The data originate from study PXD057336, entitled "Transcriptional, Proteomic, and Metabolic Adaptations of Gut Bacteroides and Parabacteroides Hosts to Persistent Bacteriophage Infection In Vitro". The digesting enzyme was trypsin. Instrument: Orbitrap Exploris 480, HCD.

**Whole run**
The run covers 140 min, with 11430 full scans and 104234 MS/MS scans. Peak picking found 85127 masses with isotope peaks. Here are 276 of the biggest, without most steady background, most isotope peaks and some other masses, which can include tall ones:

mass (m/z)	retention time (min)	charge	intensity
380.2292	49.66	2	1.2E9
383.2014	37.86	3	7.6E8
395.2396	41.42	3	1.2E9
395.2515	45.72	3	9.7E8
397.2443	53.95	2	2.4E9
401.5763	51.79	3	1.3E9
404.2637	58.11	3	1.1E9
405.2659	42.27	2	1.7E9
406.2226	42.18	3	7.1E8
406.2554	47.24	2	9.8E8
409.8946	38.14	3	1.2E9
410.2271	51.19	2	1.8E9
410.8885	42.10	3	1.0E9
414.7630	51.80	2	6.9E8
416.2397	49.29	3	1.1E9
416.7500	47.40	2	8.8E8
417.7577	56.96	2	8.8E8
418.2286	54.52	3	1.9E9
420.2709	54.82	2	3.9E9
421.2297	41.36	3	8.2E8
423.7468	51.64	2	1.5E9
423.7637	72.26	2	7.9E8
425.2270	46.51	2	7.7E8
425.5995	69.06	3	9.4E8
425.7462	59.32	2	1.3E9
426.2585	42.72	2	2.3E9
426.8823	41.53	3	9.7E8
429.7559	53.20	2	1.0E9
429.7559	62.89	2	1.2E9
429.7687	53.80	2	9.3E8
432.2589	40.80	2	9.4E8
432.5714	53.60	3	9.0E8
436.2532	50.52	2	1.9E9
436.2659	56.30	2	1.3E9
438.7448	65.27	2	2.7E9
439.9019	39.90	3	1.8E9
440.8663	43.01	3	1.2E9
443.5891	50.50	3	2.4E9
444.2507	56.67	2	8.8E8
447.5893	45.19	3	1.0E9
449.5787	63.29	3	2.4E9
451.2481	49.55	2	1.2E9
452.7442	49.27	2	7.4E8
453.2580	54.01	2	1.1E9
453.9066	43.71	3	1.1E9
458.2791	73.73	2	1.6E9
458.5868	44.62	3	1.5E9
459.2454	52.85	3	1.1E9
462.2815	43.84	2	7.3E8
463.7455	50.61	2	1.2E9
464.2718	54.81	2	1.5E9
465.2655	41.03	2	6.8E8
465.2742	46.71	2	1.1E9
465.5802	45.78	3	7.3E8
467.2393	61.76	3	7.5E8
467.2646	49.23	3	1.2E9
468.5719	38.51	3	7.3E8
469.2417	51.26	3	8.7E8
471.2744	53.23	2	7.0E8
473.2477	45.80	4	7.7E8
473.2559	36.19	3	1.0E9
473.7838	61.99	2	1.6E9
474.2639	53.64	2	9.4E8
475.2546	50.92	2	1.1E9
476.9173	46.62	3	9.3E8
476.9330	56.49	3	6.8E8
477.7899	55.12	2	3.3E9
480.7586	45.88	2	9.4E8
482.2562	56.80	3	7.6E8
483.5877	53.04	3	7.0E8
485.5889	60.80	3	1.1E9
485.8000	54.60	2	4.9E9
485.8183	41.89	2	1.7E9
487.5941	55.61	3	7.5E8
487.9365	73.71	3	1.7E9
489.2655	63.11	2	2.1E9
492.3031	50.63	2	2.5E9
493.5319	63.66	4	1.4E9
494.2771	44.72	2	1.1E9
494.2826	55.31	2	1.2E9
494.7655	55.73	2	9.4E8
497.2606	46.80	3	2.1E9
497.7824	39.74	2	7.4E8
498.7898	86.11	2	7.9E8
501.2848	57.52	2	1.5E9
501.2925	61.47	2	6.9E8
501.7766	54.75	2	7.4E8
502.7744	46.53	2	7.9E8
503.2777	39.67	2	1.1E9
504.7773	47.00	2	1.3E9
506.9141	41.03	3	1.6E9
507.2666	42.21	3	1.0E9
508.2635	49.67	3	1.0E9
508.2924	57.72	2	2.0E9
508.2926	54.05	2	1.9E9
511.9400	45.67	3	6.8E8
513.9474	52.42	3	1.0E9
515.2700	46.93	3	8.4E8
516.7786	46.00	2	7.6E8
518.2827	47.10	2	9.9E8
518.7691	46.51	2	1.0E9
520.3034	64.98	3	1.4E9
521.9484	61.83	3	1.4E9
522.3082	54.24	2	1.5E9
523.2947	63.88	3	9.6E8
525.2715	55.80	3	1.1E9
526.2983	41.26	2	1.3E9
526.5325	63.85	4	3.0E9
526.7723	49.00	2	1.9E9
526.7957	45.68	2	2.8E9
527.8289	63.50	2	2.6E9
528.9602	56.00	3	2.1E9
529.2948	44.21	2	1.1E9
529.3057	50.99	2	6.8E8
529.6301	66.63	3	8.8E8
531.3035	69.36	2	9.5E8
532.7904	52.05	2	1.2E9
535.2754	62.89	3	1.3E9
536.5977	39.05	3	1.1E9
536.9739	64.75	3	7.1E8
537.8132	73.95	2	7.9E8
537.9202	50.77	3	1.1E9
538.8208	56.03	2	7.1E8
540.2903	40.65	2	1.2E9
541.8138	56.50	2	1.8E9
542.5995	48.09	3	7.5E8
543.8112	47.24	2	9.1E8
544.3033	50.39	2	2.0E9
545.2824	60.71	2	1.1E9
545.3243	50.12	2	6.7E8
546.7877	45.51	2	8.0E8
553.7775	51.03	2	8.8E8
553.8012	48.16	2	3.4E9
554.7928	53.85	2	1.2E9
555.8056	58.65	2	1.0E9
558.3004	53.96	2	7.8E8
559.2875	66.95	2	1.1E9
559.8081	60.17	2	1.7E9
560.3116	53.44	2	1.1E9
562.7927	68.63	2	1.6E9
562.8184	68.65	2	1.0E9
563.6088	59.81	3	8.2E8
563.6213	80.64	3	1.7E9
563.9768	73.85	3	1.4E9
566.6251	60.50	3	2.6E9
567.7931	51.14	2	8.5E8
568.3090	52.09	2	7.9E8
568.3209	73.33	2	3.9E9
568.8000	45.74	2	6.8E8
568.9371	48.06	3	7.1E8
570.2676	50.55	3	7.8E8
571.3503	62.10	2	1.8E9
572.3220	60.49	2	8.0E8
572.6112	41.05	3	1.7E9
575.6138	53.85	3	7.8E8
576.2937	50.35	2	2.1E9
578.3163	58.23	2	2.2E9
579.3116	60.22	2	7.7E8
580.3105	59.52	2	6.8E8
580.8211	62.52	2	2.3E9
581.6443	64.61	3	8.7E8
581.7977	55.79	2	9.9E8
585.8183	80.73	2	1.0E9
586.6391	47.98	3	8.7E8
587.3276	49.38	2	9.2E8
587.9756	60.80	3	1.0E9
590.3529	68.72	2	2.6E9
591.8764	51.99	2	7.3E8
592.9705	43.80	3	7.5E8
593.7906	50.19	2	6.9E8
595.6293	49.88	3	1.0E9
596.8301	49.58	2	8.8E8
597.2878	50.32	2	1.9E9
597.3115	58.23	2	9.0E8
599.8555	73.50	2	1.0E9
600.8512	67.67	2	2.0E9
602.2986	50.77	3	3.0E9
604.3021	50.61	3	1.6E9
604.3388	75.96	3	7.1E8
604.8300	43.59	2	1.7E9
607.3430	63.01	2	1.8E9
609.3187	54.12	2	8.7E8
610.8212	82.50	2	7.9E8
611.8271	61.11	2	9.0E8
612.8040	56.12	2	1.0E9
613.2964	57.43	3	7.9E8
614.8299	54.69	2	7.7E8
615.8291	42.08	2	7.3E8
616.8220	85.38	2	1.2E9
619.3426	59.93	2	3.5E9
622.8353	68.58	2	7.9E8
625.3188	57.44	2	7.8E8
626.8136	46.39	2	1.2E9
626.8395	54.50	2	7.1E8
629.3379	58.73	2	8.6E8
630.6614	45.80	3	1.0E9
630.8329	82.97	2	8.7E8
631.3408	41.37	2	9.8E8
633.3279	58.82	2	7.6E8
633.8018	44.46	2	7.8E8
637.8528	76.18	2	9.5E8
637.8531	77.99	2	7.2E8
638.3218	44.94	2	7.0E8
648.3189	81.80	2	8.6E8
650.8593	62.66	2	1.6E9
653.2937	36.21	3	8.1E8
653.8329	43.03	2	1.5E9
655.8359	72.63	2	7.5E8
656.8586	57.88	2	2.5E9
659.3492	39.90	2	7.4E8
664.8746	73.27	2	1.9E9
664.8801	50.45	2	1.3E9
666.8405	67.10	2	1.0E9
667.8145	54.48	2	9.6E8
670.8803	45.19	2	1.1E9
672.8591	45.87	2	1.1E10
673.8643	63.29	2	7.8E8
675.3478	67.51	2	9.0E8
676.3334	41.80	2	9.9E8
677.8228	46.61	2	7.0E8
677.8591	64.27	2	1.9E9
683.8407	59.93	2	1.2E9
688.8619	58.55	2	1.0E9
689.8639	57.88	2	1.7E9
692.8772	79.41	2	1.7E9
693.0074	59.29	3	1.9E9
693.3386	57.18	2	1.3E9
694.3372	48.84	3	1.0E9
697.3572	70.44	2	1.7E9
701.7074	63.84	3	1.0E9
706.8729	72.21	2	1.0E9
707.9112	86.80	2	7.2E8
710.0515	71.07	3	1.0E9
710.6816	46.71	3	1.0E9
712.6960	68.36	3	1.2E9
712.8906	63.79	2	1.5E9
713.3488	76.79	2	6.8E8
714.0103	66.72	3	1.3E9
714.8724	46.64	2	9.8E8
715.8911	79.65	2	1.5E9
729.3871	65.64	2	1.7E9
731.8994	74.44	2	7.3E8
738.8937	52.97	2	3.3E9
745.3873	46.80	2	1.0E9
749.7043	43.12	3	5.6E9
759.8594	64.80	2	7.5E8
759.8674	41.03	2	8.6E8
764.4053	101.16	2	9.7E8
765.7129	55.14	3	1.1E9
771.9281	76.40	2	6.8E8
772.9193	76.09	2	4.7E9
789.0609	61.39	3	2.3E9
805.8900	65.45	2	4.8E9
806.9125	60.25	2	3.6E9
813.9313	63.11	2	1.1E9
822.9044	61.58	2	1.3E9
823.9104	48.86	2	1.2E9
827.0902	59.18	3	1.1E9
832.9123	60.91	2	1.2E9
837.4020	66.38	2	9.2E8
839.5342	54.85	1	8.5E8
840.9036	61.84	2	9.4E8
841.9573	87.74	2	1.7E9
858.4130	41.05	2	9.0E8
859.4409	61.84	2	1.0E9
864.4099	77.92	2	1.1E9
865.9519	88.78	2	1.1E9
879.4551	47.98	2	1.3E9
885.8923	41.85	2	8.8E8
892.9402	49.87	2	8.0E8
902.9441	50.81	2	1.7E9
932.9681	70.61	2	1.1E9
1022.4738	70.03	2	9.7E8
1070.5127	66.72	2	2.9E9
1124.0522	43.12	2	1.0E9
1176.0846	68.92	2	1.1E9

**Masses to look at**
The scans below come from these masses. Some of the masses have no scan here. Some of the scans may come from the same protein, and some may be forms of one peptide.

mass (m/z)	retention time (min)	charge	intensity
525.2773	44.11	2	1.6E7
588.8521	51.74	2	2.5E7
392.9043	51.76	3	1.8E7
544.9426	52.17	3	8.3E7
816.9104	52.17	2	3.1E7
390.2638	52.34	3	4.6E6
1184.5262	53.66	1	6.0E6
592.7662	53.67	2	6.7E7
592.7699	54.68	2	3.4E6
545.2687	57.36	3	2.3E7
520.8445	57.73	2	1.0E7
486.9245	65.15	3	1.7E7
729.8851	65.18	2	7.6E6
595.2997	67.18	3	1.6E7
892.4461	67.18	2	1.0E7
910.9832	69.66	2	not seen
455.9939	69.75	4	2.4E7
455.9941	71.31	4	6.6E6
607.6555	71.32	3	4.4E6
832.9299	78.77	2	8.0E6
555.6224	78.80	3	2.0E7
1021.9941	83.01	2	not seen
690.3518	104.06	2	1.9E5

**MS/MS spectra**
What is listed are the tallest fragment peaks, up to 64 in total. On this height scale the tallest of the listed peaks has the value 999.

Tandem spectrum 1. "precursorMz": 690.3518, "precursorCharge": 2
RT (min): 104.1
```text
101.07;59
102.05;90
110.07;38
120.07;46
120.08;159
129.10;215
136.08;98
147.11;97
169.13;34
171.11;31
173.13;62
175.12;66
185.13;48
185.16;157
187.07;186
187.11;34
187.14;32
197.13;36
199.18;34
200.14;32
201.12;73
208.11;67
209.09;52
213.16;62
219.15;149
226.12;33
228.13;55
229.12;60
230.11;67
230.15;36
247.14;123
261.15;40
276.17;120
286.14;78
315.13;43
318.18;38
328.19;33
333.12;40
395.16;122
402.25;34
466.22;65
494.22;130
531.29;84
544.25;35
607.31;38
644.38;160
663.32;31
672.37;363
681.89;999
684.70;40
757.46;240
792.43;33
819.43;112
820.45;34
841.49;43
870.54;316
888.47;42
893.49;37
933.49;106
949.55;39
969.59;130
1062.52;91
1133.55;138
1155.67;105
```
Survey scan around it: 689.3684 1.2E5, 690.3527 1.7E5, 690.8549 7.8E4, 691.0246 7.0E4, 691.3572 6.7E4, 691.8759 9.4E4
Matched peaks:
| m/z | ion |
|---|---|
| 175.12 | y1 +R |
| 276.17 | y2 +T |
| 672.37 | y6 |
| 819.43 | y7 +F |
| 1062.52 | y9 +EN |
| 1133.55 | y10 +A |
| 247.14 | b2 +VF |
| 318.18 | b3 +A |
| 219.15 | a2 |
| 315.13 | internal-AEN |
| 102.05 | imm. E |
| 120.08 | imm. F |
Candidate: VFAENFPIADTR
Confidence: almost certain
From: DNA-directed RNA polymerase subunit beta (rpoB, A0A4Q5HJ40, Bacteroides intestinalis)

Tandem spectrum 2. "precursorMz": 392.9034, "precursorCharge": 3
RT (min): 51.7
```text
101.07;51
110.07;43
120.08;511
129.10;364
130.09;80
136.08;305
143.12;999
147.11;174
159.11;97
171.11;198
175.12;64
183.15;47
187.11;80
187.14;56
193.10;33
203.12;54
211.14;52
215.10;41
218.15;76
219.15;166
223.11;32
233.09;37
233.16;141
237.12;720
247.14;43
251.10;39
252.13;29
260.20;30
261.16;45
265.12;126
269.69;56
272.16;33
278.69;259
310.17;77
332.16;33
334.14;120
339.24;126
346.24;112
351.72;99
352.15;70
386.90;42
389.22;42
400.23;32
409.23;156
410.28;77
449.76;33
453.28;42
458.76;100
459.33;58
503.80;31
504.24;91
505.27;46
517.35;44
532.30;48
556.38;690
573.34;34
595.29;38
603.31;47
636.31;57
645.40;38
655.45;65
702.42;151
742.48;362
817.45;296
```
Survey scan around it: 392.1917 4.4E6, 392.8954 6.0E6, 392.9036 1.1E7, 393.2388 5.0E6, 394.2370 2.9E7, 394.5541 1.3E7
Matched peaks:
| m/z | ion |
|---|---|
| 147.11 | y1 +K |
| 218.15 | y2 +A |
| 346.24 | y3 +K |
| 459.33 | y4 +L |
| 556.38 | y5 +P |
| 278.69 | y5 2+ |
| 655.45 | y6 +V |
| 742.48 | y7 +S |
| 503.80 | y9 2+ +TY |
| 171.11 | b2 +GL |
| 272.16 | b3 +T |
| 129.10 | y1-H2O |
| 130.09 | y1-NH3 |
| 504.24 | b5-H2O |
| 603.31 | b6-H2O |
| 143.12 | a2 |
| 386.90 | precursor-H2O 3+ |
| 159.11 | internal-SV-CO |
| 183.15 | internal-PL-CO |
| 187.11 | internal-SV |
| 211.14 | internal-PL |
| 223.11 | internal-YS-CO |
| 233.09 | internal-YS-H2O |
| 237.12 | internal-TY-CO |
| 251.10 | internal-YS |
| 265.12 | internal-TY |
| 334.14 | internal-TYS-H2O |
| 339.24 | internal-PLK |
| 352.15 | internal-TYS |
| 410.28 | internal-PLKA |
| 136.08 | imm. Y |
Candidate: GLTYSVPLKAK
Confidence: almost certain
From: DNA-directed RNA polymerase subunit beta (rpoB, A0A4Q5HJ40, Bacteroides intestinalis)
Probably co-isolated: IFVDGGATLKR (3+, m/z 392.90): y1 175.12, b2 261.16, y4 517.35, y6 645.40, y7 702.42, y8 817.45

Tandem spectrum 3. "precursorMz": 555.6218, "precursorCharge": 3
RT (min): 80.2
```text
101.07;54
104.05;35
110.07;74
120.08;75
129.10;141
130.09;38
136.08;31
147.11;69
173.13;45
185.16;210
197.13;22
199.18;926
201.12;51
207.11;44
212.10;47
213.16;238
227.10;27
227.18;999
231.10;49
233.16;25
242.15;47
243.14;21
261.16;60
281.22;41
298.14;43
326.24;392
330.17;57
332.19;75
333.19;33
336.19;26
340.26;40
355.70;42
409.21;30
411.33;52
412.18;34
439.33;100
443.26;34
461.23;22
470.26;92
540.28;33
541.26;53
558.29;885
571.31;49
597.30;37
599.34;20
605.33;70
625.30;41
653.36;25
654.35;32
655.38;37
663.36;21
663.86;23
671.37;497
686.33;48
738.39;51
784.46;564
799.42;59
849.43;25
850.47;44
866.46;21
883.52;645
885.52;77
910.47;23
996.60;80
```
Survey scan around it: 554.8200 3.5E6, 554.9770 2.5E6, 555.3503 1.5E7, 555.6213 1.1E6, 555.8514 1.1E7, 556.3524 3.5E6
Matched peaks:
| m/z | ion |
|---|---|
| 147.11 | y1 +K |
| 470.26 | y4 +PPE |
| 571.31 | y5 +T |
| 686.33 | y6 +D |
| 799.42 | y7 +L |
| 625.30 | b5 |
| 738.39 | b6 +L |
| 129.10 | y1-H2O |
| 130.09 | y1-NH3 |
| 207.11 | a2 |
| 101.07 | imm. Q |
| 120.08 | imm. F |
Candidate: SFKDFLQLDTPPEK
Confidence: highly likely
From: DNA-directed RNA polymerase subunit beta (rpoB, A0A4Q5HJ40, Bacteroides intestinalis)
Probably co-isolated: LLVILPEANK (2+, m/z 555.35): b2 227.18, y2 261.16, b3 326.24, y3 332.19, b4 439.33, y4 461.23, y5 558.29, y6 671.37, y7 784.46, y8 883.52

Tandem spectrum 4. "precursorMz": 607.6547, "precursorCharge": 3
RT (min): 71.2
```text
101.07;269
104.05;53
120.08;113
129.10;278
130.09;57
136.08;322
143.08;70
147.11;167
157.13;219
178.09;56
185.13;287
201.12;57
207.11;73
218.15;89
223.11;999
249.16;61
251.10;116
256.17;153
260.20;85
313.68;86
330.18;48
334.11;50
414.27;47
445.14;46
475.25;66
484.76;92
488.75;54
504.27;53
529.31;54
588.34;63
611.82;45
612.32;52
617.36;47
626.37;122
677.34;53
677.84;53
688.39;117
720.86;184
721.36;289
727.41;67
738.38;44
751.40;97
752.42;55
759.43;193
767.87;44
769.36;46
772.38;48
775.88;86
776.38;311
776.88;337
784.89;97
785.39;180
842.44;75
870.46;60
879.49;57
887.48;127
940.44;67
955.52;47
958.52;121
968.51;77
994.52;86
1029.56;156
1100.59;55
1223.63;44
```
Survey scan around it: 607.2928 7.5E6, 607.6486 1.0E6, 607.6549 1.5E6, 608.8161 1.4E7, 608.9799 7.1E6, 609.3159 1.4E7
Relative to scan 3, the neutral mass is about 156.10 Da heavier. The peaks in common include scan 3's b6. Shifted by that mass: that scan's y4 to 626.37 (y5 here), y5 to 727.41 (y6 here), y6 to 842.44 (y7 here), y7 to 955.52 (y8 here).
Matched peaks:
| m/z | ion |
|---|---|
| 529.31 | y4 |
| 626.37 | y5 +P |
| 313.68 | y5 2+ |
| 727.41 | y6 +T |
| 842.44 | y7 +D |
| 955.52 | y8 +L |
| 738.38 | b6 |
| 721.36 | b6-NH3 |
| 207.11 | a2 |
| 101.07 | imm. Q |
| 120.08 | imm. F |
Candidate: SFKDFLQLDTPPEKR
Confidence: highly likely
From: DNA-directed RNA polymerase subunit beta (rpoB, A0A4Q5HJ40, Bacteroides intestinalis)
Probably co-isolated: LAAAQAAIEDLK (2+, m/z 607.34): y1 147.11, b2 185.13, b3 256.17, y2 260.20, y4 504.27, y6 688.39, y7 759.43, y8 887.48, y9 958.52, y10 1029.56, y11 1100.59

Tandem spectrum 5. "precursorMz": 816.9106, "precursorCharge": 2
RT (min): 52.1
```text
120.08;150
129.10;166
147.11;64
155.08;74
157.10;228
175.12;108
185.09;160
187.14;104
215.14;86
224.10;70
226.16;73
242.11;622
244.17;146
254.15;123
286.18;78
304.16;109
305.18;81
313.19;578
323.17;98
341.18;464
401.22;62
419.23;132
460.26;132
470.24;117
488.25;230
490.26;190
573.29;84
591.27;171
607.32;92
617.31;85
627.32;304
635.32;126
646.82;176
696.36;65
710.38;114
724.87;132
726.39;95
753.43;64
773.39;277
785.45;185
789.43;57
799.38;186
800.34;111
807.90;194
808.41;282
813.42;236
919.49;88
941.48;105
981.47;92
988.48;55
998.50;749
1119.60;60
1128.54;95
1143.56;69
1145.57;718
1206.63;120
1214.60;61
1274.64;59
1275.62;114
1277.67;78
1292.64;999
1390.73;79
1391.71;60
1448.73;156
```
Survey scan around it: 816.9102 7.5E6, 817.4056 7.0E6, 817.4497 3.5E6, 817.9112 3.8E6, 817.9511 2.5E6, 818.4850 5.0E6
Matched peaks:
| m/z | ion |
|---|---|
| 147.11 | y1 +K |
| 305.18 | y3 +GT |
| 419.23 | y4 +N |
| 490.26 | y5 +A |
| 627.32 | y6 +H |
| 726.39 | y7 +V |
| 813.42 | y8 +S |
| 941.48 | y9 +Q |
| 998.50 | y10 +G |
| 1145.57 | y11 +F |
| 573.29 | y11 2+ |
| 1292.64 | y12 +F |
| 646.82 | y12 2+ |
| 1391.71 | y13 +V |
| 696.36 | y13 2+ |
| 1448.73 | y14 +G |
| 724.87 | y14 2+ |
| 773.39 | y15 2+ +P |
| 185.09 | b2 +SP |
| 242.11 | b3 +G |
| 341.18 | b4 +V |
| 488.25 | b5 +F |
| 635.32 | b6 +F |
| 1143.56 | b11 |
| 1214.60 | b12 +A |
| 129.10 | y1-H2O |
| 401.22 | y4-H2O |
| 981.47 | y10-NH3 |
| 1128.54 | y11-NH3 |
| 1274.64 | y12-H2O |
| 1275.62 | y12-NH3 |
| 224.10 | b3-H2O |
| 323.17 | b4-H2O |
| 470.24 | b5-H2O |
| 617.31 | b6-H2O |
| 988.48 | b10-H2O |
| 157.10 | a2 |
| 313.19 | a4 |
| 460.26 | a5 |
| 607.32 | a6 |
| 807.90 | precursor-H2O 2+ |
| 155.08 | internal-PG |
| 254.15 | internal-PGV |
| 120.08 | imm. F |
| 808.41 | precursor-H2O 2+ M+1 |
Candidate: SPGVFFGQSVHANGTK
Confidence: almost certain
From: DNA-directed RNA polymerase subunit beta (rpoB, A0A4Q5HJ40, Bacteroides intestinalis)
Probably co-isolated: TLAAASSLGM[Oxidation]TEKLPK (2+, m/z 817.45): b2 215.14, y2 244.17, b3 286.18, y8 919.49, y10 1119.60, y11 1206.63, y12 1277.67, b14 1390.73

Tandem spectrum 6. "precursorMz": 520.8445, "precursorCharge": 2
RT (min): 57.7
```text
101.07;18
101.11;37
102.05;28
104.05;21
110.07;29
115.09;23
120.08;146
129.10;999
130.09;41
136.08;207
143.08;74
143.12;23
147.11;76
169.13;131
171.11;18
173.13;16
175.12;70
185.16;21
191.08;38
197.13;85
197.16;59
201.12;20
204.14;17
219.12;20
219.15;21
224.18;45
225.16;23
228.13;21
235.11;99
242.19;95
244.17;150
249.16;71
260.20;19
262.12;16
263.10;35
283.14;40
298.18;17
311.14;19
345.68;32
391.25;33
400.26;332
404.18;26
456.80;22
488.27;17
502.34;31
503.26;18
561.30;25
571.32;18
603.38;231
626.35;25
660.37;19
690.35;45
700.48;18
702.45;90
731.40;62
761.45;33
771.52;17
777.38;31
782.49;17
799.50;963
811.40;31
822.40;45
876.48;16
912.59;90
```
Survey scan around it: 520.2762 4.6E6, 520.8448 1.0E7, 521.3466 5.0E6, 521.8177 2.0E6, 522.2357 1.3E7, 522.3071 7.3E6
Matched peaks:
| m/z | ion |
|---|---|
| 175.12 | y1 +R |
| 603.38 | y5 |
| 702.45 | y6 +V |
| 799.50 | y7 +P |
| 400.26 | y7 2+ |
| 912.59 | y8 +L |
| 456.80 | y8 2+ |
| 242.19 | b2 +KL |
| 391.25 | y7-H2O 2+ |
| 224.18 | b2-H2O |
| 225.16 | b2-NH3 |
| 101.11 | a1 |
| 169.13 | internal-PV-CO |
| 173.13 | internal-VT-CO |
| 197.13 | internal-PV |
| 201.12 | internal-VT |
| 298.18 | internal-PVT |
Candidate: KLPVTTLLR
Confidence: almost certain
From: DNA-directed RNA polymerase subunit beta (rpoB, A0A4Q5HJ40, Bacteroides intestinalis)

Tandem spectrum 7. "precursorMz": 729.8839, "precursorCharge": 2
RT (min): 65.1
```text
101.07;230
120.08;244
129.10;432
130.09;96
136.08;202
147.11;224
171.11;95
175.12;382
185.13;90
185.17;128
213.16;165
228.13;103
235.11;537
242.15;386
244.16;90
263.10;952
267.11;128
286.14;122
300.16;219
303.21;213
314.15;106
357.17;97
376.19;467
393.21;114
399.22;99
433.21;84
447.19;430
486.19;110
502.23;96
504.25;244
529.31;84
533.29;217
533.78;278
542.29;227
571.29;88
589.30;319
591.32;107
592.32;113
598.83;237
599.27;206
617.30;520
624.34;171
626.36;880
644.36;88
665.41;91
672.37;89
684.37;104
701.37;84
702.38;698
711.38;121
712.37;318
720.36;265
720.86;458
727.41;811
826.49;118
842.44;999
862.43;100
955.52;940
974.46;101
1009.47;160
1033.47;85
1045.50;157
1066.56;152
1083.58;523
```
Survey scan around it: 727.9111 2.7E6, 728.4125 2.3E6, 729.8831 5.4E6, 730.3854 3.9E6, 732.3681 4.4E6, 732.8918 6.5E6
Compared with scan 4, the neutral mass is about 362.19 Da lighter. Recurring here: scan 4's y4, y5, y6, y7 and y8. Moved by the same mass: that scan's b6 to 376.19 (b3 here).
Matched peaks:
| m/z | ion |
|---|---|
| 175.12 | y1 +R |
| 303.21 | y2 +K |
| 529.31 | y4 +PE |
| 626.36 | y5 +P |
| 727.41 | y6 +T |
| 842.44 | y7 +D |
| 955.52 | y8 +L |
| 1083.58 | y9 +Q |
| 542.29 | y9 2+ |
| 598.83 | y10 2+ +L |
| 672.37 | y11 2+ +F |
| 263.10 | b2 +DF |
| 376.19 | b3 +L |
| 504.25 | b4 +Q |
| 1066.56 | y9-NH3 |
| 533.29 | y9-H2O 2+ |
| 533.78 | y9-NH3 2+ |
| 235.11 | a2 |
| 242.15 | internal-LQ |
| 101.07 | imm. Q |
| 120.08 | imm. F |
Candidate: DFLQLDTPPEKR
Confidence: almost certain
From: DNA-directed RNA polymerase subunit beta (rpoB, A0A4Q5HJ40, Bacteroides intestinalis)

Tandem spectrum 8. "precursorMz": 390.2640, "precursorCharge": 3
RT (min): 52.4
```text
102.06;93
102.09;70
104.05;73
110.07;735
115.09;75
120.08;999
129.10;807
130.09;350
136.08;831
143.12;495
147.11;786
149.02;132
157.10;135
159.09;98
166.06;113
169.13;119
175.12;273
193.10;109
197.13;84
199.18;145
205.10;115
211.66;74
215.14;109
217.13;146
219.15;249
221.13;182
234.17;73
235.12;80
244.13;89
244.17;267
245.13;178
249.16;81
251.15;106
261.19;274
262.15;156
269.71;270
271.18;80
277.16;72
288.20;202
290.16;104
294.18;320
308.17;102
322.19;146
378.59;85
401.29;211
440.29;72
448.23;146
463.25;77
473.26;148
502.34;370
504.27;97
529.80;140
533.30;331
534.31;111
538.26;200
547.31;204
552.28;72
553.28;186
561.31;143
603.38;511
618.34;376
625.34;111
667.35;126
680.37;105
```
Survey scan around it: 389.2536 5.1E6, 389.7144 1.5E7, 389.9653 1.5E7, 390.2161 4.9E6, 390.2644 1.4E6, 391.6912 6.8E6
Matched peaks:
| m/z | ion |
|---|---|
| 175.12 | y1 +R |
| 288.20 | y2 +L |
| 401.29 | y3 +L |
| 502.34 | y4 +T |
| 603.38 | y5 +T |
| 129.10 | b2 2+ +KK |
| 234.17 | b4 2+ +LP |
| 271.18 | y2-NH3 |
Candidate: KKLPVTTLLR
Confidence: almost certain
From: DNA-directed RNA polymerase subunit beta (rpoB, A0A4Q5HJ40, Bacteroides intestinalis)

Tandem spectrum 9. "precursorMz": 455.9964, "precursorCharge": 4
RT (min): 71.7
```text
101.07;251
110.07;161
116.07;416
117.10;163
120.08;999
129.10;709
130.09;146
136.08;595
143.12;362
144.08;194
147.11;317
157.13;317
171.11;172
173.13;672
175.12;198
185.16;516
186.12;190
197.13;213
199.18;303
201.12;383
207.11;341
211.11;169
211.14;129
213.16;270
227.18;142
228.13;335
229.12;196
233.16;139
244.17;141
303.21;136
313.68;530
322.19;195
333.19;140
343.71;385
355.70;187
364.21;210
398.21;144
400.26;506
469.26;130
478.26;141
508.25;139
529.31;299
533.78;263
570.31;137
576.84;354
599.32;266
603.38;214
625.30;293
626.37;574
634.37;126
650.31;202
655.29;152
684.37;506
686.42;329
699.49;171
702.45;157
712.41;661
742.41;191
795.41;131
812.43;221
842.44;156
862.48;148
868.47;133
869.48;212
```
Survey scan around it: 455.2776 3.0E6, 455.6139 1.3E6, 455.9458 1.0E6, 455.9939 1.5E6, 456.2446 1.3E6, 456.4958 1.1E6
Same neutral mass as scan 4, in a different charge state. Recurring here: scan 4's y4, y5 2+ and y7.
Matched peaks:
| m/z | ion |
|---|---|
| 175.12 | y1 +R |
| 303.21 | y2 +K |
| 529.31 | y4 +PE |
| 313.68 | y5 2+ +P |
| 364.21 | y6 2+ +T |
| 842.44 | y7 +D |
| 478.26 | y8 2+ +L |
| 625.30 | b5 |
| 355.70 | y6-NH3 2+ |
| 469.26 | y8-H2O 2+ |
| 533.78 | y9-NH3 2+ |
| 207.11 | a2 |
| 101.07 | imm. Q |
| 120.08 | imm. F |
Candidate: SFKDFLQLDTPPEKR
Confidence: highly likely
From: DNA-directed RNA polymerase subunit beta (rpoB, A0A4Q5HJ40, Bacteroides intestinalis)

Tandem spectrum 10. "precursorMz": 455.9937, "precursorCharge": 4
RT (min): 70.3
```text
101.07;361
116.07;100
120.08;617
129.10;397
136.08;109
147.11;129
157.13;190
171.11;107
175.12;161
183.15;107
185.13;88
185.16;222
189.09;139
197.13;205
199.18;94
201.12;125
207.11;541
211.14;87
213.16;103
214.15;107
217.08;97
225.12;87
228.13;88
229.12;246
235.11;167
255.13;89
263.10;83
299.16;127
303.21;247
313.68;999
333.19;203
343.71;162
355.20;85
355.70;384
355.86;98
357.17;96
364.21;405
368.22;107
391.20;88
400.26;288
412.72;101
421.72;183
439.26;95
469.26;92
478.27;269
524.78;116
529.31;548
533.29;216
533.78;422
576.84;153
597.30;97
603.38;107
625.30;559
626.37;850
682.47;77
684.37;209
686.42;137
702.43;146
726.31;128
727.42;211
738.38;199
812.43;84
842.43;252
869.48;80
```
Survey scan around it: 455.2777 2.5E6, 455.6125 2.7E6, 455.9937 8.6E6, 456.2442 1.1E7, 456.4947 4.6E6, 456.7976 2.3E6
Same neutral mass as scan 4, in a different charge state. Shared peaks include that scan's b6, y4, y5 2+ and y7.
Matched peaks:
| m/z | ion |
|---|---|
| 175.12 | y1 +R |
| 303.21 | y2 +K |
| 529.31 | y4 +PE |
| 313.68 | y5 2+ +P |
| 364.21 | y6 2+ +T |
| 842.43 | y7 +D |
| 421.72 | y7 2+ |
| 478.27 | y8 2+ +L |
| 235.11 | b2 +SF |
| 625.30 | b5 +KDF |
| 738.38 | b6 +L |
| 355.20 | y6-H2O 2+ |
| 355.70 | y6-NH3 2+ |
| 412.72 | y7-H2O 2+ |
| 469.26 | y8-H2O 2+ |
| 533.29 | y9-H2O 2+ |
| 533.78 | y9-NH3 2+ |
| 207.11 | a2 |
| 597.30 | a5 |
| 189.09 | internal-DT-CO |
| 201.12 | internal-LD-CO |
| 217.08 | internal-DT |
| 229.12 | internal-LD |
| 263.10 | internal-DF |
| 391.20 | internal-FKD |
| 101.07 | imm. Q |
| 120.08 | imm. F |
Candidate: SFKDFLQLDTPPEKR
Confidence: almost certain
From: DNA-directed RNA polymerase subunit beta (rpoB, A0A4Q5HJ40, Bacteroides intestinalis)

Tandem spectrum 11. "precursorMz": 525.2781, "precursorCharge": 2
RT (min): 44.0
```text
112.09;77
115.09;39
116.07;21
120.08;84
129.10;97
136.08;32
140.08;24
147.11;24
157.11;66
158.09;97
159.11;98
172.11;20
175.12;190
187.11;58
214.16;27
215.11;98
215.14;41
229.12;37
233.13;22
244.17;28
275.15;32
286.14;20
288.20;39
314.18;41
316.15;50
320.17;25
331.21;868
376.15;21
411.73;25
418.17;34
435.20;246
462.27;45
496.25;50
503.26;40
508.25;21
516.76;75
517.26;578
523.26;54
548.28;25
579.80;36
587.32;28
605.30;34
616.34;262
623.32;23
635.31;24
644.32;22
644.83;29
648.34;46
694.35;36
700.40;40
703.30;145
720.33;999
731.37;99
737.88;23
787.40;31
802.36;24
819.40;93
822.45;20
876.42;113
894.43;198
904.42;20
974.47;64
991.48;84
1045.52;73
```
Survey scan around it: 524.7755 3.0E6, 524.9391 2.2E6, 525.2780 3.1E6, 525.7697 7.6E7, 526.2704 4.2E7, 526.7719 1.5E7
Matched peaks:
| m/z | ion |
|---|---|
| 175.12 | y1 +R |
| 331.21 | y3 +VG |
| 320.17 | b2 +RY |
| 435.20 | b3 +D |
| 548.28 | b4 +L |
| 605.30 | b5 +G |
| 157.11 | y1-H2O |
| 158.09 | y1-NH3 |
| 215.11 | y2-NH3 |
| 314.18 | y3-NH3 |
| 876.42 | y8-NH3 |
| 418.17 | b3-NH3 |
| 516.76 | precursor-NH3 2+ |
| 286.14 | internal-DLG |
| 112.09 | imm. R-NH3 |
| 136.08 | imm. Y |
Candidate: RYDLGNVGR
Confidence: almost certain
From: a variant or close relative of DNA-directed RNA polymerase subunit beta (rpoB, A0A4Q5HJ40, Bacteroides intestinalis)

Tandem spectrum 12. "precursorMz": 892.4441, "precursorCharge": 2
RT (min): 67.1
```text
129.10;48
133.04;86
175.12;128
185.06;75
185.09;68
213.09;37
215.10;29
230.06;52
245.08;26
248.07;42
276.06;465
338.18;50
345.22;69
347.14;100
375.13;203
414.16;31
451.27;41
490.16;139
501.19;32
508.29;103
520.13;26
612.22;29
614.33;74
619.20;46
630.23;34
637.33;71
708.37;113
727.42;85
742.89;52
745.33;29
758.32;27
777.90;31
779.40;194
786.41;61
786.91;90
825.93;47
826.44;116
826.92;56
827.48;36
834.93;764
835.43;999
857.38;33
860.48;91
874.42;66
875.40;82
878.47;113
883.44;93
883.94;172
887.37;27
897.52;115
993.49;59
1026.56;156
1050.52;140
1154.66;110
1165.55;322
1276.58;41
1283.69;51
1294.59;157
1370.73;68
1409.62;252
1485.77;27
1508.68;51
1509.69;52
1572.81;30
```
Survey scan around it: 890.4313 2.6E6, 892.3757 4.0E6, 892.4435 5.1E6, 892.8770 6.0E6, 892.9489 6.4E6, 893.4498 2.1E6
Matched peaks:
| m/z | ion |
|---|---|
| 175.12 | y1 +R |
| 338.18 | y2 +Y |
| 451.27 | y3 +I |
| 614.33 | y4 +Y |
| 727.42 | y5 +L |
| 897.52 | y7 +AV |
| 1026.56 | y8 +E |
| 1154.66 | y9 +K |
| 1283.69 | y10 +E |
| 1370.73 | y11 +S |
| 742.89 | y12 2+ +N |
| 786.41 | y13 2+ +S |
| 834.93 | y14 2+ +P |
| 213.09 | b2 +DP |
| 414.16 | b4 +SN |
| 501.19 | b5 +S |
| 887.37 | b8 +EKE |
| 825.93 | y14-H2O 2+ |
| 612.22 | b6-H2O |
| 185.09 | a2 |
| 883.44 | precursor-H2O 2+ |
| 883.94 | precursor-NH3 2+ |
| 835.43 | y14 2+ M+1 |
Candidate: DPSNSEKEAVLYIYR
Confidence: almost certain
From: DNA-directed RNA polymerase subunit beta (rpoB, A0A4Q5HJ40, Bacteroides intestinalis)

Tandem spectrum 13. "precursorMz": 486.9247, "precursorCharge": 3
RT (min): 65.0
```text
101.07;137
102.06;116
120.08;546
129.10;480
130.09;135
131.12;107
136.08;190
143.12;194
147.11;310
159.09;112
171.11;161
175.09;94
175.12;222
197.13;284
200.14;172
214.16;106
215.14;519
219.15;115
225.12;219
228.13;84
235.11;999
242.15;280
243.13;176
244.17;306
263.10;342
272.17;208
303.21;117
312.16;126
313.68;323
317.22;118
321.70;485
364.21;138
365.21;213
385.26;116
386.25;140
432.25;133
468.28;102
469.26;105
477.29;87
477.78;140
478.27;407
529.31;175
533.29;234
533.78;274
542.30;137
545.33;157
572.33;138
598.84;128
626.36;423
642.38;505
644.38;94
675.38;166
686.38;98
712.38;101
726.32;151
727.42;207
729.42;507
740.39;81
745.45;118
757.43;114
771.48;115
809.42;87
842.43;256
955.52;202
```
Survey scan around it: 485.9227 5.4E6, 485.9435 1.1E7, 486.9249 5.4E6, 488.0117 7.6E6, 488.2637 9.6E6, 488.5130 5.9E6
Same neutral mass as scan 7, in a different charge state and at about the same time. The peaks in common include scan 7's y1, y2, y4, y5, y7, y8, y9 2+ and y10 2+.
Matched peaks:
| m/z | ion |
|---|---|
| 175.12 | y1 +R |
| 303.21 | y2 +K |
| 529.31 | y4 +PE |
| 626.36 | y5 +P |
| 313.68 | y5 2+ |
| 364.21 | y6 2+ +T |
| 842.43 | y7 +D |
| 955.52 | y8 +L |
| 542.30 | y9 2+ +Q |
| 598.84 | y10 2+ +L |
| 263.10 | b2 +DF |
| 469.26 | y8-H2O 2+ |
| 533.29 | y9-H2O 2+ |
| 533.78 | y9-NH3 2+ |
| 235.11 | a2 |
| 101.07 | imm. Q |
| 102.06 | imm. E |
| 120.08 | imm. F |
Candidate: DFLQLDTPPEKR
Confidence: almost certain
From: DNA-directed RNA polymerase subunit beta (rpoB, A0A4Q5HJ40, Bacteroides intestinalis)

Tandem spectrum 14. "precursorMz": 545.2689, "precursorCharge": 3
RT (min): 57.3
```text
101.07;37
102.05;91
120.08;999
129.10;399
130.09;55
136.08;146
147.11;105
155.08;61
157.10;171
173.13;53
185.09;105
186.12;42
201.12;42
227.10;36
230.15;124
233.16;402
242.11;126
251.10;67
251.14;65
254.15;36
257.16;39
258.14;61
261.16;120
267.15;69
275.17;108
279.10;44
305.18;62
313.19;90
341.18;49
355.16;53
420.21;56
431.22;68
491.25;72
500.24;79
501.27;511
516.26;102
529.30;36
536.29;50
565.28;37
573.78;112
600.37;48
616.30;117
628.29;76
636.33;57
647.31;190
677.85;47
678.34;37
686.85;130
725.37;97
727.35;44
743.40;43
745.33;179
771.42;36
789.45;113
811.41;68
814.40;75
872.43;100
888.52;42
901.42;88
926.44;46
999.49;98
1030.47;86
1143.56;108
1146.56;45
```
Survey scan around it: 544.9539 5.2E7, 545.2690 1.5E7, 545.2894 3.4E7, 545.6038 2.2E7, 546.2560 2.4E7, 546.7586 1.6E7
Against scan 5, this peptide measures about 0.98 Da heavier. Shared peaks include that scan's b2, b3, b4, b11, y1 and y3. Shifted by that mass: that scan's y4 to 420.21, y5 to 491.25, y8 to 814.40, y10 to 999.49, y11 to 1146.56.
Matched peaks:
| m/z | ion |
|---|---|
| 147.11 | y1 +K |
| 305.18 | y3 +GT |
| 420.21 | y4 +N[Deamidated] |
| 491.25 | y5 +A |
| 814.40 | y8 +SVH |
| 999.49 | y10 +GQ |
| 500.24 | y10 2+ |
| 1146.56 | y11 +F |
| 573.78 | y11 2+ |
| 647.31 | y12 2+ +F |
| 725.37 | y14 2+ +GV |
| 516.26 | y15 3+ +P |
| 185.09 | b2 +SP |
| 242.11 | b3 +G |
| 341.18 | b4 +V |
| 1143.56 | b11 |
| 129.10 | y1-H2O |
| 130.09 | y1-NH3 |
| 230.15 | y2-H2O |
| 157.10 | a2 |
| 313.19 | a4 |
| 254.15 | internal-PGV |
| 101.07 | imm. Q |
| 120.08 | imm. F |
Candidate: SPGVFFGQSVHAN[Deamidated]GTK
Confidence: almost certain
From: DNA-directed RNA polymerase subunit beta (rpoB, A0A4Q5HJ40, Bacteroides intestinalis)

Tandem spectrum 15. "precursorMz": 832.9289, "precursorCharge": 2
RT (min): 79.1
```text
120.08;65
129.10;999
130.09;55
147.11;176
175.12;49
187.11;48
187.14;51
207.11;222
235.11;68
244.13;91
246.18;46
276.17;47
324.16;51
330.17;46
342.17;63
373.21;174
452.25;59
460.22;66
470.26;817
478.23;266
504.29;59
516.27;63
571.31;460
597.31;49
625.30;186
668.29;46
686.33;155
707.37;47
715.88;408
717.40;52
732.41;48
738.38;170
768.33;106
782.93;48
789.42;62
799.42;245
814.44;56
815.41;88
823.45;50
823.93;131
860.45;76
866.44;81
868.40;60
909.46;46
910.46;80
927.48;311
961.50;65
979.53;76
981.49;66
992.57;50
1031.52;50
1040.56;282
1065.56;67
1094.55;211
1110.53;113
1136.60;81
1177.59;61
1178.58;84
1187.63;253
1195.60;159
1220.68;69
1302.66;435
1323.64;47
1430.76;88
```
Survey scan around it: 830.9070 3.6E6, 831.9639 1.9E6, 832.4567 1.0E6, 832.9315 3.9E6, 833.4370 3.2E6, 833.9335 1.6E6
The same neutral mass as scan 3, at another charge. Shared peaks include that scan's b5, b6, y1, y4, y5, y6 and y7.
Matched peaks:
| m/z | ion |
|---|---|
| 147.11 | y1 +K |
| 373.21 | y3 +PE |
| 470.26 | y4 +P |
| 571.31 | y5 +T |
| 686.33 | y6 +D |
| 799.42 | y7 +L |
| 927.48 | y8 +Q |
| 1040.56 | y9 +L |
| 1187.63 | y10 +F |
| 1302.66 | y11 +D |
| 1430.76 | y12 +K |
| 715.88 | y12 2+ |
| 789.42 | y13 2+ +F |
| 235.11 | b2 +SF |
| 478.23 | b4 +KD |
| 625.30 | b5 +F |
| 738.38 | b6 +L |
| 866.44 | b7 +Q |
| 979.53 | b8 +L |
| 1094.55 | b9 +D |
| 1195.60 | b10 +T |
| 129.10 | y1-H2O |
| 130.09 | y1-NH3 |
| 452.25 | y4-H2O |
| 909.46 | y8-H2O |
| 910.46 | y8-NH3 |
| 707.37 | y12-NH3 2+ |
| 460.22 | b4-H2O |
| 1177.59 | b10-H2O |
| 1178.58 | b10-NH3 |
| 207.11 | a2 |
| 823.93 | precursor-H2O 2+ |
| 244.13 | internal-KD |
| 276.17 | internal-FK |
| 324.16 | internal-PPE |
| 330.17 | internal-LDT |
| 120.08 | imm. F |
Candidate: SFKDFLQLDTPPEK
Confidence: almost certain
From: DNA-directed RNA polymerase subunit beta (rpoB, A0A4Q5HJ40, Bacteroides intestinalis)

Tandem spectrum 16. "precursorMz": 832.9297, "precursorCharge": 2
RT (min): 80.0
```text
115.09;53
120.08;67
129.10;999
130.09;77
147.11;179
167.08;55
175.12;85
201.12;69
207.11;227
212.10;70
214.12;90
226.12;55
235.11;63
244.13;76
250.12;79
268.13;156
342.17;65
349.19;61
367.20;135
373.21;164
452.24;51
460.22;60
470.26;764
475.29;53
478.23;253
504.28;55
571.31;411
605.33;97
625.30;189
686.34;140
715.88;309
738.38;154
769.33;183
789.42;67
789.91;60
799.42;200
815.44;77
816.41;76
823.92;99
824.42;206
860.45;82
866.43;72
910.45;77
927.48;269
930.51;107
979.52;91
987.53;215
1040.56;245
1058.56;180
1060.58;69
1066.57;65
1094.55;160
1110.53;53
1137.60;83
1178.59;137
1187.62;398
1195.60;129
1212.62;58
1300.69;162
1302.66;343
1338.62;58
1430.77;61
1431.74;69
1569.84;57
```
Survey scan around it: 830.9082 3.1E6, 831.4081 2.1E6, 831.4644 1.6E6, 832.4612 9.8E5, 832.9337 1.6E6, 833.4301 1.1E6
Same neutral mass as scan 3, in a different charge state and at about the same time. Shared peaks include scan 3's b5, b6, y1, y4, y5, y6 and y7.
Matched peaks:
| m/z | ion |
|---|---|
| 147.11 | y1 +K |
| 373.21 | y3 +PE |
| 470.26 | y4 +P |
| 571.31 | y5 +T |
| 686.34 | y6 +D |
| 799.42 | y7 +L |
| 927.48 | y8 +Q |
| 1040.56 | y9 +L |
| 1187.62 | y10 +F |
| 1302.66 | y11 +D |
| 715.88 | y12 2+ +K |
| 789.42 | y13 2+ +F |
| 235.11 | b2 +SF |
| 478.23 | b4 +KD |
| 625.30 | b5 +F |
| 738.38 | b6 +L |
| 866.43 | b7 +Q |
| 979.52 | b8 +L |
| 1094.55 | b9 +D |
| 1195.60 | b10 +T |
| 129.10 | y1-H2O |
| 130.09 | y1-NH3 |
| 910.45 | y8-NH3 |
| 460.22 | b4-H2O |
| 207.11 | a2 |
| 823.92 | precursor-H2O 2+ |
| 824.42 | precursor-NH3 2+ |
| 244.13 | internal-KD |
| 504.28 | internal-KDFL |
| 120.08 | imm. F |
Candidate: SFKDFLQLDTPPEK
Confidence: almost certain
From: DNA-directed RNA polymerase subunit beta (rpoB, A0A4Q5HJ40, Bacteroides intestinalis)

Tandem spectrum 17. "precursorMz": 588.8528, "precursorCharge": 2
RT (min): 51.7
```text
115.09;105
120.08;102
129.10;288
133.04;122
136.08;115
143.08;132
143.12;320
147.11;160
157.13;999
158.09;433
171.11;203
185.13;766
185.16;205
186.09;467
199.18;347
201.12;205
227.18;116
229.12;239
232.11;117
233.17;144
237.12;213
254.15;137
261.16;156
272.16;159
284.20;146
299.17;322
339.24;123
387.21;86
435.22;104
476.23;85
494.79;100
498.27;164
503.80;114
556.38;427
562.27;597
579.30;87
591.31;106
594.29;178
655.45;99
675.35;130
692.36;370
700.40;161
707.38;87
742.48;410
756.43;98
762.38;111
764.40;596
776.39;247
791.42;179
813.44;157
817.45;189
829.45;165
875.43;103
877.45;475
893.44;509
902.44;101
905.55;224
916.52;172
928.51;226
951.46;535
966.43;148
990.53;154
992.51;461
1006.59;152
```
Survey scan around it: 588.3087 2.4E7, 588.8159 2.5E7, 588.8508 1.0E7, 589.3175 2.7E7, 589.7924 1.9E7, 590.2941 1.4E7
The same neutral mass as scan 2, at another charge and at about the same time. Shared peaks include that scan's b2, b3, y1, y5, y6, y7 and y9 2+.
Matched peaks:
| m/z | ion |
|---|---|
| 147.11 | y1 +K |
| 556.38 | y5 |
| 655.45 | y6 +V |
| 742.48 | y7 +S |
| 905.55 | y8 +Y |
| 1006.59 | y9 +T |
| 503.80 | y9 2+ |
| 171.11 | b2 +GL |
| 272.16 | b3 +T |
| 435.22 | b4 +Y |
| 129.10 | y1-H2O |
| 201.12 | y2-NH3 |
| 494.79 | y9-H2O 2+ |
| 254.15 | b3-H2O |
| 813.44 | b8-H2O |
| 143.12 | a2 |
| 339.24 | internal-PLK |
| 136.08 | imm. Y |
Candidate: GLTYSVPLKAK
Confidence: almost certain
From: DNA-directed RNA polymerase subunit beta (rpoB, A0A4Q5HJ40, Bacteroides intestinalis)
Probably co-isolated: NALTTLPM[Oxidation]GGGK (2+, m/z 588.31): b2 186.09, b3 299.17, y6 562.27, y7 675.35, y8 776.39, y9 877.45, y10 990.53

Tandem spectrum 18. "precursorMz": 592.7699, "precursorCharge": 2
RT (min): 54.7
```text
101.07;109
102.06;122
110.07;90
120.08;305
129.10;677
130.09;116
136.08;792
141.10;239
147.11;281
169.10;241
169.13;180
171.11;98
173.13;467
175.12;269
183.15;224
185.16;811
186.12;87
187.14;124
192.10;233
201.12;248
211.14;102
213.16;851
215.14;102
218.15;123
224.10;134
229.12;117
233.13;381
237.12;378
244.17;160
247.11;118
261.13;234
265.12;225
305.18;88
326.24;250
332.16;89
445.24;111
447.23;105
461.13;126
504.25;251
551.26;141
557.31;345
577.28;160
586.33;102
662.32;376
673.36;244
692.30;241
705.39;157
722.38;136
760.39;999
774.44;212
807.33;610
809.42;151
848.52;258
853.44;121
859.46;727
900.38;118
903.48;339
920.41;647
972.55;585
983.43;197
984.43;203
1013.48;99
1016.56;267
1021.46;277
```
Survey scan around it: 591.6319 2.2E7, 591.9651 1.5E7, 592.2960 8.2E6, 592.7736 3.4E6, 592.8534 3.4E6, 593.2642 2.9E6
Matched peaks:
| m/z | ion |
|---|---|
| 175.12 | y1 +R |
| 577.28 | y4 +C[Carbamidomethyl]IE |
| 692.30 | y5 +D |
| 807.33 | y6 +D |
| 920.41 | y7 +I |
| 1021.46 | y8 +T |
| 265.12 | b2 +YT |
| 247.11 | b2-H2O |
| 237.12 | a2 |
| 102.06 | imm. E |
| 136.08 | imm. Y |
Candidate: YTIDDC[Carbamidomethyl]IER
Confidence: highly likely
From: DNA-directed RNA polymerase subunit beta (rpoB, A0A4Q5HJ40, Bacteroides intestinalis)
Probably co-isolated: M[Oxidation]LAGKPYFSVASGGGTGR (3+, m/z 591.30): b2 261.13, b3 332.16, y5 447.23, y6 504.25, y8 662.32

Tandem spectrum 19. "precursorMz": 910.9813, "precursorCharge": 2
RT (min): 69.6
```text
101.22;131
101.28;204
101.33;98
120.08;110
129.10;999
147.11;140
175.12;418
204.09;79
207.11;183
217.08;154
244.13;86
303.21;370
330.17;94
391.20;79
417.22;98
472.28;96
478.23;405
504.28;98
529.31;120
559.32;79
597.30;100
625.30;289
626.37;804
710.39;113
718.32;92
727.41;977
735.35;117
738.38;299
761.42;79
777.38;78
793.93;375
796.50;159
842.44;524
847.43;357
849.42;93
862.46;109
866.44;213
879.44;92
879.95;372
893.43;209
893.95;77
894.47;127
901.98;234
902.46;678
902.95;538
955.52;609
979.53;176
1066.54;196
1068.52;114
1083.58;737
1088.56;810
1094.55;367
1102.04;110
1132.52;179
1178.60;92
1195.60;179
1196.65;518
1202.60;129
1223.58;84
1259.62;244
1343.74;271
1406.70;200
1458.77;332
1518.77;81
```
The same neutral mass as scan 10, at another charge. Recurring here: scan 10's b5, b6, y1, y2, y4 and y7.
Matched peaks:
| m/z | ion |
|---|---|
| 175.12 | y1 +R |
| 303.21 | y2 +K |
| 529.31 | y4 +PE |
| 626.37 | y5 +P |
| 727.41 | y6 +T |
| 842.44 | y7 +D |
| 955.52 | y8 +L |
| 1083.58 | y9 +Q |
| 1343.74 | y11 +FL |
| 1458.77 | y12 +D |
| 793.93 | y13 2+ +K |
| 478.23 | b4 |
| 625.30 | b5 +F |
| 738.38 | b6 +L |
| 866.44 | b7 +Q |
| 979.53 | b8 +L |
| 1094.55 | b9 +D |
| 1195.60 | b10 +T |
| 710.39 | y6-NH3 |
| 1066.54 | y9-NH3 |
| 849.42 | b7-NH3 |
| 207.11 | a2 |
| 597.30 | a5 |
| 901.98 | precursor-H2O 2+ |
| 902.46 | precursor-NH3 2+ |
| 217.08 | internal-DT |
| 244.13 | internal-KD |
| 330.17 | internal-LDT |
| 391.20 | internal-FKD |
| 504.28 | internal-KDFL |
| 120.08 | imm. F |
Candidate: SFKDFLQLDTPPEKR
Confidence: almost certain
From: DNA-directed RNA polymerase subunit beta (rpoB, A0A4Q5HJ40, Bacteroides intestinalis)
Probably co-isolated: IGVM[Oxidation]FGNPETTTGGNALK (2+, m/z 911.95): y1 147.11, b4 417.22, y6 559.32, b7 735.35, y11 1088.56, y12 1202.60, y13 1259.62

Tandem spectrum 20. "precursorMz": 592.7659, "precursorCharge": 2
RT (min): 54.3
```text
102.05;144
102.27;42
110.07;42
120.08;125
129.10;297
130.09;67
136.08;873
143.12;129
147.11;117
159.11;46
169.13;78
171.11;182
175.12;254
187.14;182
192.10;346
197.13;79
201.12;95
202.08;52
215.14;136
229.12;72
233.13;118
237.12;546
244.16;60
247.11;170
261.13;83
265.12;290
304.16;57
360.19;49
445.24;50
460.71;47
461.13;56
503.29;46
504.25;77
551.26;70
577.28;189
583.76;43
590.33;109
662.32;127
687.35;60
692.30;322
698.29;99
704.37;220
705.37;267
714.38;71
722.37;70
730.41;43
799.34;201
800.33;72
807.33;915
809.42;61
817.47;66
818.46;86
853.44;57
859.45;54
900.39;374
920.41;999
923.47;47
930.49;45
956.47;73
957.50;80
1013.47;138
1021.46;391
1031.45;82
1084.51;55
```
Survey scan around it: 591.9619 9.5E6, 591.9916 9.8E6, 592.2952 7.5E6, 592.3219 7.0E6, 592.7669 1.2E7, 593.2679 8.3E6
The same precursor as scan 18 and at about the same time. The peaks in common include that scan's b2, y1, y4, y5, y6, y7 and y8.
Matched peaks:
| m/z | ion |
|---|---|
| 175.12 | y1 +R |
| 304.16 | y2 +E |
| 577.28 | y4 +C[Carbamidomethyl]I |
| 692.30 | y5 +D |
| 807.33 | y6 +D |
| 920.41 | y7 +I |
| 460.71 | y7 2+ |
| 1021.46 | y8 +T |
| 265.12 | b2 +YT |
| 247.11 | b2-H2O |
| 360.19 | b3-H2O |
| 237.12 | a2 |
| 583.76 | precursor-H2O 2+ |
| 187.14 | internal-TI-CO |
| 197.13 | internal-TI-H2O |
| 201.12 | internal-ID-CO |
| 215.14 | internal-TI |
| 229.12 | internal-ID |
| 102.05 | imm. E |
| 136.08 | imm. Y |
Candidate: YTIDDC[Carbamidomethyl]IER
Confidence: almost certain
From: DNA-directed RNA polymerase subunit beta (rpoB, A0A4Q5HJ40, Bacteroides intestinalis)
Probably co-isolated: VAITTSC[Carbamidomethyl]FER (2+, m/z 592.29): b2 171.11, y5 698.29, y6 799.34, y7 900.39, y8 1013.47, y9 1084.51

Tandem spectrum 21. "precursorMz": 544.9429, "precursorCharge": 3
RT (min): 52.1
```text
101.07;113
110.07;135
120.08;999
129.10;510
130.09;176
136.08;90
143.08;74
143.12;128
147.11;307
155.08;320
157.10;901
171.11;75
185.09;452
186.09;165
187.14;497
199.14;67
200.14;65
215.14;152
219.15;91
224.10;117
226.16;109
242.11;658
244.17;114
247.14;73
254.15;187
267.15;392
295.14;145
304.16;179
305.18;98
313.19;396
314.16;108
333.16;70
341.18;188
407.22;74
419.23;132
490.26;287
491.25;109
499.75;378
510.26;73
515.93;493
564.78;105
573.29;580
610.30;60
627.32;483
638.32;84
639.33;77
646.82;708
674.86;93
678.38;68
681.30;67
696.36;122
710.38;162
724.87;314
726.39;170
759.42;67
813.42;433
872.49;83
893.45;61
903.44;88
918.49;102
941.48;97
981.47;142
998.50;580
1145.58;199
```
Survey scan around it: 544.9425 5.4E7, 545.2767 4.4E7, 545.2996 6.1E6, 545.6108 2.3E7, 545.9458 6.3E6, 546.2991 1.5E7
The same neutral mass as scan 5, at another charge and at about the same time. The peaks in common include that scan's y8, y9, y10, y11, y11 2+, y12 2+, y13 2+ and y14 2+.
Matched peaks:
| m/z | ion |
|---|---|
| 147.11 | y1 +K |
| 305.18 | y3 +GT |
| 419.23 | y4 +N |
| 490.26 | y5 +A |
| 627.32 | y6 +H |
| 314.16 | y6 2+ |
| 726.39 | y7 +V |
| 813.42 | y8 +S |
| 407.22 | y8 2+ |
| 941.48 | y9 +Q |
| 998.50 | y10 +G |
| 499.75 | y10 2+ |
| 1145.58 | y11 +F |
| 573.29 | y11 2+ |
| 646.82 | y12 2+ +F |
| 696.36 | y13 2+ +V |
| 724.87 | y14 2+ +G |
| 515.93 | y15 3+ +P |
| 185.09 | b2 +SP |
| 242.11 | b3 +G |
| 341.18 | b4 +V |
| 129.10 | y1-H2O |
| 130.09 | y1-NH3 |
| 610.30 | y6-NH3 |
| 981.47 | y10-NH3 |
| 564.78 | y11-NH3 2+ |
| 224.10 | b3-H2O |
| 157.10 | a2 |
| 313.19 | a4 |
| 155.08 | internal-PG |
| 186.09 | internal-GQ |
| 219.15 | internal-VF-CO |
| 247.14 | internal-VF |
| 254.15 | internal-PGV |
| 267.15 | internal-FF-CO |
| 295.14 | internal-FF |
| 304.16 | internal-GVF |
| 333.16 | internal-FGQ |
| 101.07 | imm. Q |
| 110.07 | imm. H |
| 120.08 | imm. F |
Candidate: SPGVFFGQSVHANGTK
Confidence: almost certain
From: DNA-directed RNA polymerase subunit beta (rpoB, A0A4Q5HJ40, Bacteroides intestinalis)

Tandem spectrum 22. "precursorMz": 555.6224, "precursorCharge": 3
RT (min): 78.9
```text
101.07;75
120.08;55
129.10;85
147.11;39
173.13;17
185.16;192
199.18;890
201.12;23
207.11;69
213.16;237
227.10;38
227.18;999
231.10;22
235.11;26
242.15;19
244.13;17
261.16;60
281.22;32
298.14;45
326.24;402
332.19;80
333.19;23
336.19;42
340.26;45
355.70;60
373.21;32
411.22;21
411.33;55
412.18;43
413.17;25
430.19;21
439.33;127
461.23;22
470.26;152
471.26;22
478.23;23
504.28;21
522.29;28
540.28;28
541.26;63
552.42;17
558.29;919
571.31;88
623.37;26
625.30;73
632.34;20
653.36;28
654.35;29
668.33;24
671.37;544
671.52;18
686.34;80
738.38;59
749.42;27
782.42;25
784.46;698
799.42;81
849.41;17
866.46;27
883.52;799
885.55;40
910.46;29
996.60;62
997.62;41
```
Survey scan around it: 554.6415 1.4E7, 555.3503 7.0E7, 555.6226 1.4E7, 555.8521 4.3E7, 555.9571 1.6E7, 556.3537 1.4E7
Same neutral mass as scan 16, at another charge. The peaks in common include that scan's b5, b6, y1, y3, y4, y5, y6 and y7.
Matched peaks:
| m/z | ion |
|---|---|
| 147.11 | y1 +K |
| 373.21 | y3 +PE |
| 470.26 | y4 +P |
| 571.31 | y5 +T |
| 686.34 | y6 +D |
| 799.42 | y7 +L |
| 235.11 | b2 +SF |
| 478.23 | b4 +KD |
| 625.30 | b5 +F |
| 738.38 | b6 +L |
| 129.10 | y1-H2O |
| 668.33 | y6-H2O |
| 910.46 | y8-NH3 |
| 849.41 | b7-NH3 |
| 207.11 | a2 |
| 101.07 | imm. Q |
| 120.08 | imm. F |
Candidate: SFKDFLQLDTPPEK
Confidence: highly likely
From: DNA-directed RNA polymerase subunit beta (rpoB, A0A4Q5HJ40, Bacteroides intestinalis)
Probably co-isolated: LLVILPEANK (2+, m/z 555.35): b2 227.18, y2 261.16, b3 326.24, y3 332.19, b4 439.33, y4 461.23, b5 552.42, y5 558.29, y6 671.37, y7 784.46, y8 883.52, y9 996.60

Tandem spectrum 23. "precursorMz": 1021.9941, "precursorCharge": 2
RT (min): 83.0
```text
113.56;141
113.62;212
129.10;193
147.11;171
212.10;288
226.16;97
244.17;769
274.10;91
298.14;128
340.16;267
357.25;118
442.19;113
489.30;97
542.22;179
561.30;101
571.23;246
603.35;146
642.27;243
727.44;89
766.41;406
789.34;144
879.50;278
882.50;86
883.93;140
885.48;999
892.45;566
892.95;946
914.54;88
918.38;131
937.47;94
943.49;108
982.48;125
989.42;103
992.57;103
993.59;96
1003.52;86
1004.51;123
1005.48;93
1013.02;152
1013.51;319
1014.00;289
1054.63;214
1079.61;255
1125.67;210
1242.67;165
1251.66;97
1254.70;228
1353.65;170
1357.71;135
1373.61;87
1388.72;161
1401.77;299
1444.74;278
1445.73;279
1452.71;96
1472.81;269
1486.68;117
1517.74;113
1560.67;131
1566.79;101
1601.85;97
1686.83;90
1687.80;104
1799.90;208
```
Matched peaks:
| m/z | ion |
|---|---|
| 147.11 | y1 +K |
| 489.30 | y4 +TLQ |
| 603.35 | y5 +N |
| 766.41 | y6 +Y |
| 879.50 | y7 +I |
| 992.57 | y8 +I |
| 1079.61 | y9 +S |
| 1242.67 | y10 +Y |
| 1357.71 | y11 +D |
| 1444.74 | y12 +S |
| 1686.83 | y14 +NQ |
| 892.45 | y15 2+ +P |
| 129.10 | y1-H2O |
| 883.93 | y15-NH3 2+ |
| 340.16 | internal-PNQ |
| 542.22 | internal-PNQSD |
| 892.95 | y15 2+ M+1 |
Candidate: EEPNQSDYSIIYNTLQK at M+1
Confidence: almost certain
From: DNA-directed RNA polymerase subunit beta (rpoB, A0A4Q5HJ40, Bacteroides intestinalis)

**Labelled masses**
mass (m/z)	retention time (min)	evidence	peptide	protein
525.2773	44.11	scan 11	RYDLGNVGR	a variant or close relative of rpoB
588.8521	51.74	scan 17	GLTYSVPLKAK	rpoB
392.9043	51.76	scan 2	GLTYSVPLKAK	rpoB
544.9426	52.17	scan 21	SPGVFFGQSVHANGTK	rpoB
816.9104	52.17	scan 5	SPGVFFGQSVHANGTK	rpoB
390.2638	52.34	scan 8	KKLPVTTLLR	rpoB
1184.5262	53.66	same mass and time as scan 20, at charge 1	YTIDDC[Carbamidomethyl]IER	rpoB
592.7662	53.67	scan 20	YTIDDC[Carbamidomethyl]IER	rpoB
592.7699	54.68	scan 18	YTIDDC[Carbamidomethyl]IER	rpoB
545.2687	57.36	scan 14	SPGVFFGQSVHAN[Deamidated]GTK	rpoB
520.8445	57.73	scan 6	KLPVTTLLR	rpoB
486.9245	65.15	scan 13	DFLQLDTPPEKR	rpoB
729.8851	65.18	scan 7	DFLQLDTPPEKR	rpoB
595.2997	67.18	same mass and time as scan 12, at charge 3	DPSNSEKEAVLYIYR	rpoB
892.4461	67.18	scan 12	DPSNSEKEAVLYIYR	rpoB
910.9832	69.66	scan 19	SFKDFLQLDTPPEKR	rpoB
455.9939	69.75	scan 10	SFKDFLQLDTPPEKR	rpoB
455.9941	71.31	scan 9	SFKDFLQLDTPPEKR	rpoB
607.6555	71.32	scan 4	SFKDFLQLDTPPEKR	rpoB
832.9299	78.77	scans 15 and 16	SFKDFLQLDTPPEK	rpoB
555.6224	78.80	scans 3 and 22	SFKDFLQLDTPPEK	rpoB
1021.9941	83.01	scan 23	EEPNQSDYSIIYNTLQK at M+1	rpoB
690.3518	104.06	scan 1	VFAENFPIADTR	rpoB

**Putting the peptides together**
- Scans 1, 2, 3, 4, 5, 6, 7, 8, 9, 10, 11, 12, 13, 14, 15, 16, 17, 18, 19, 20, 21, 22 and 23: 12 peptides of DNA-directed RNA polymerase subunit beta (rpoB, A0A4Q5HJ40, Bacteroides intestinalis) or of its close relatives.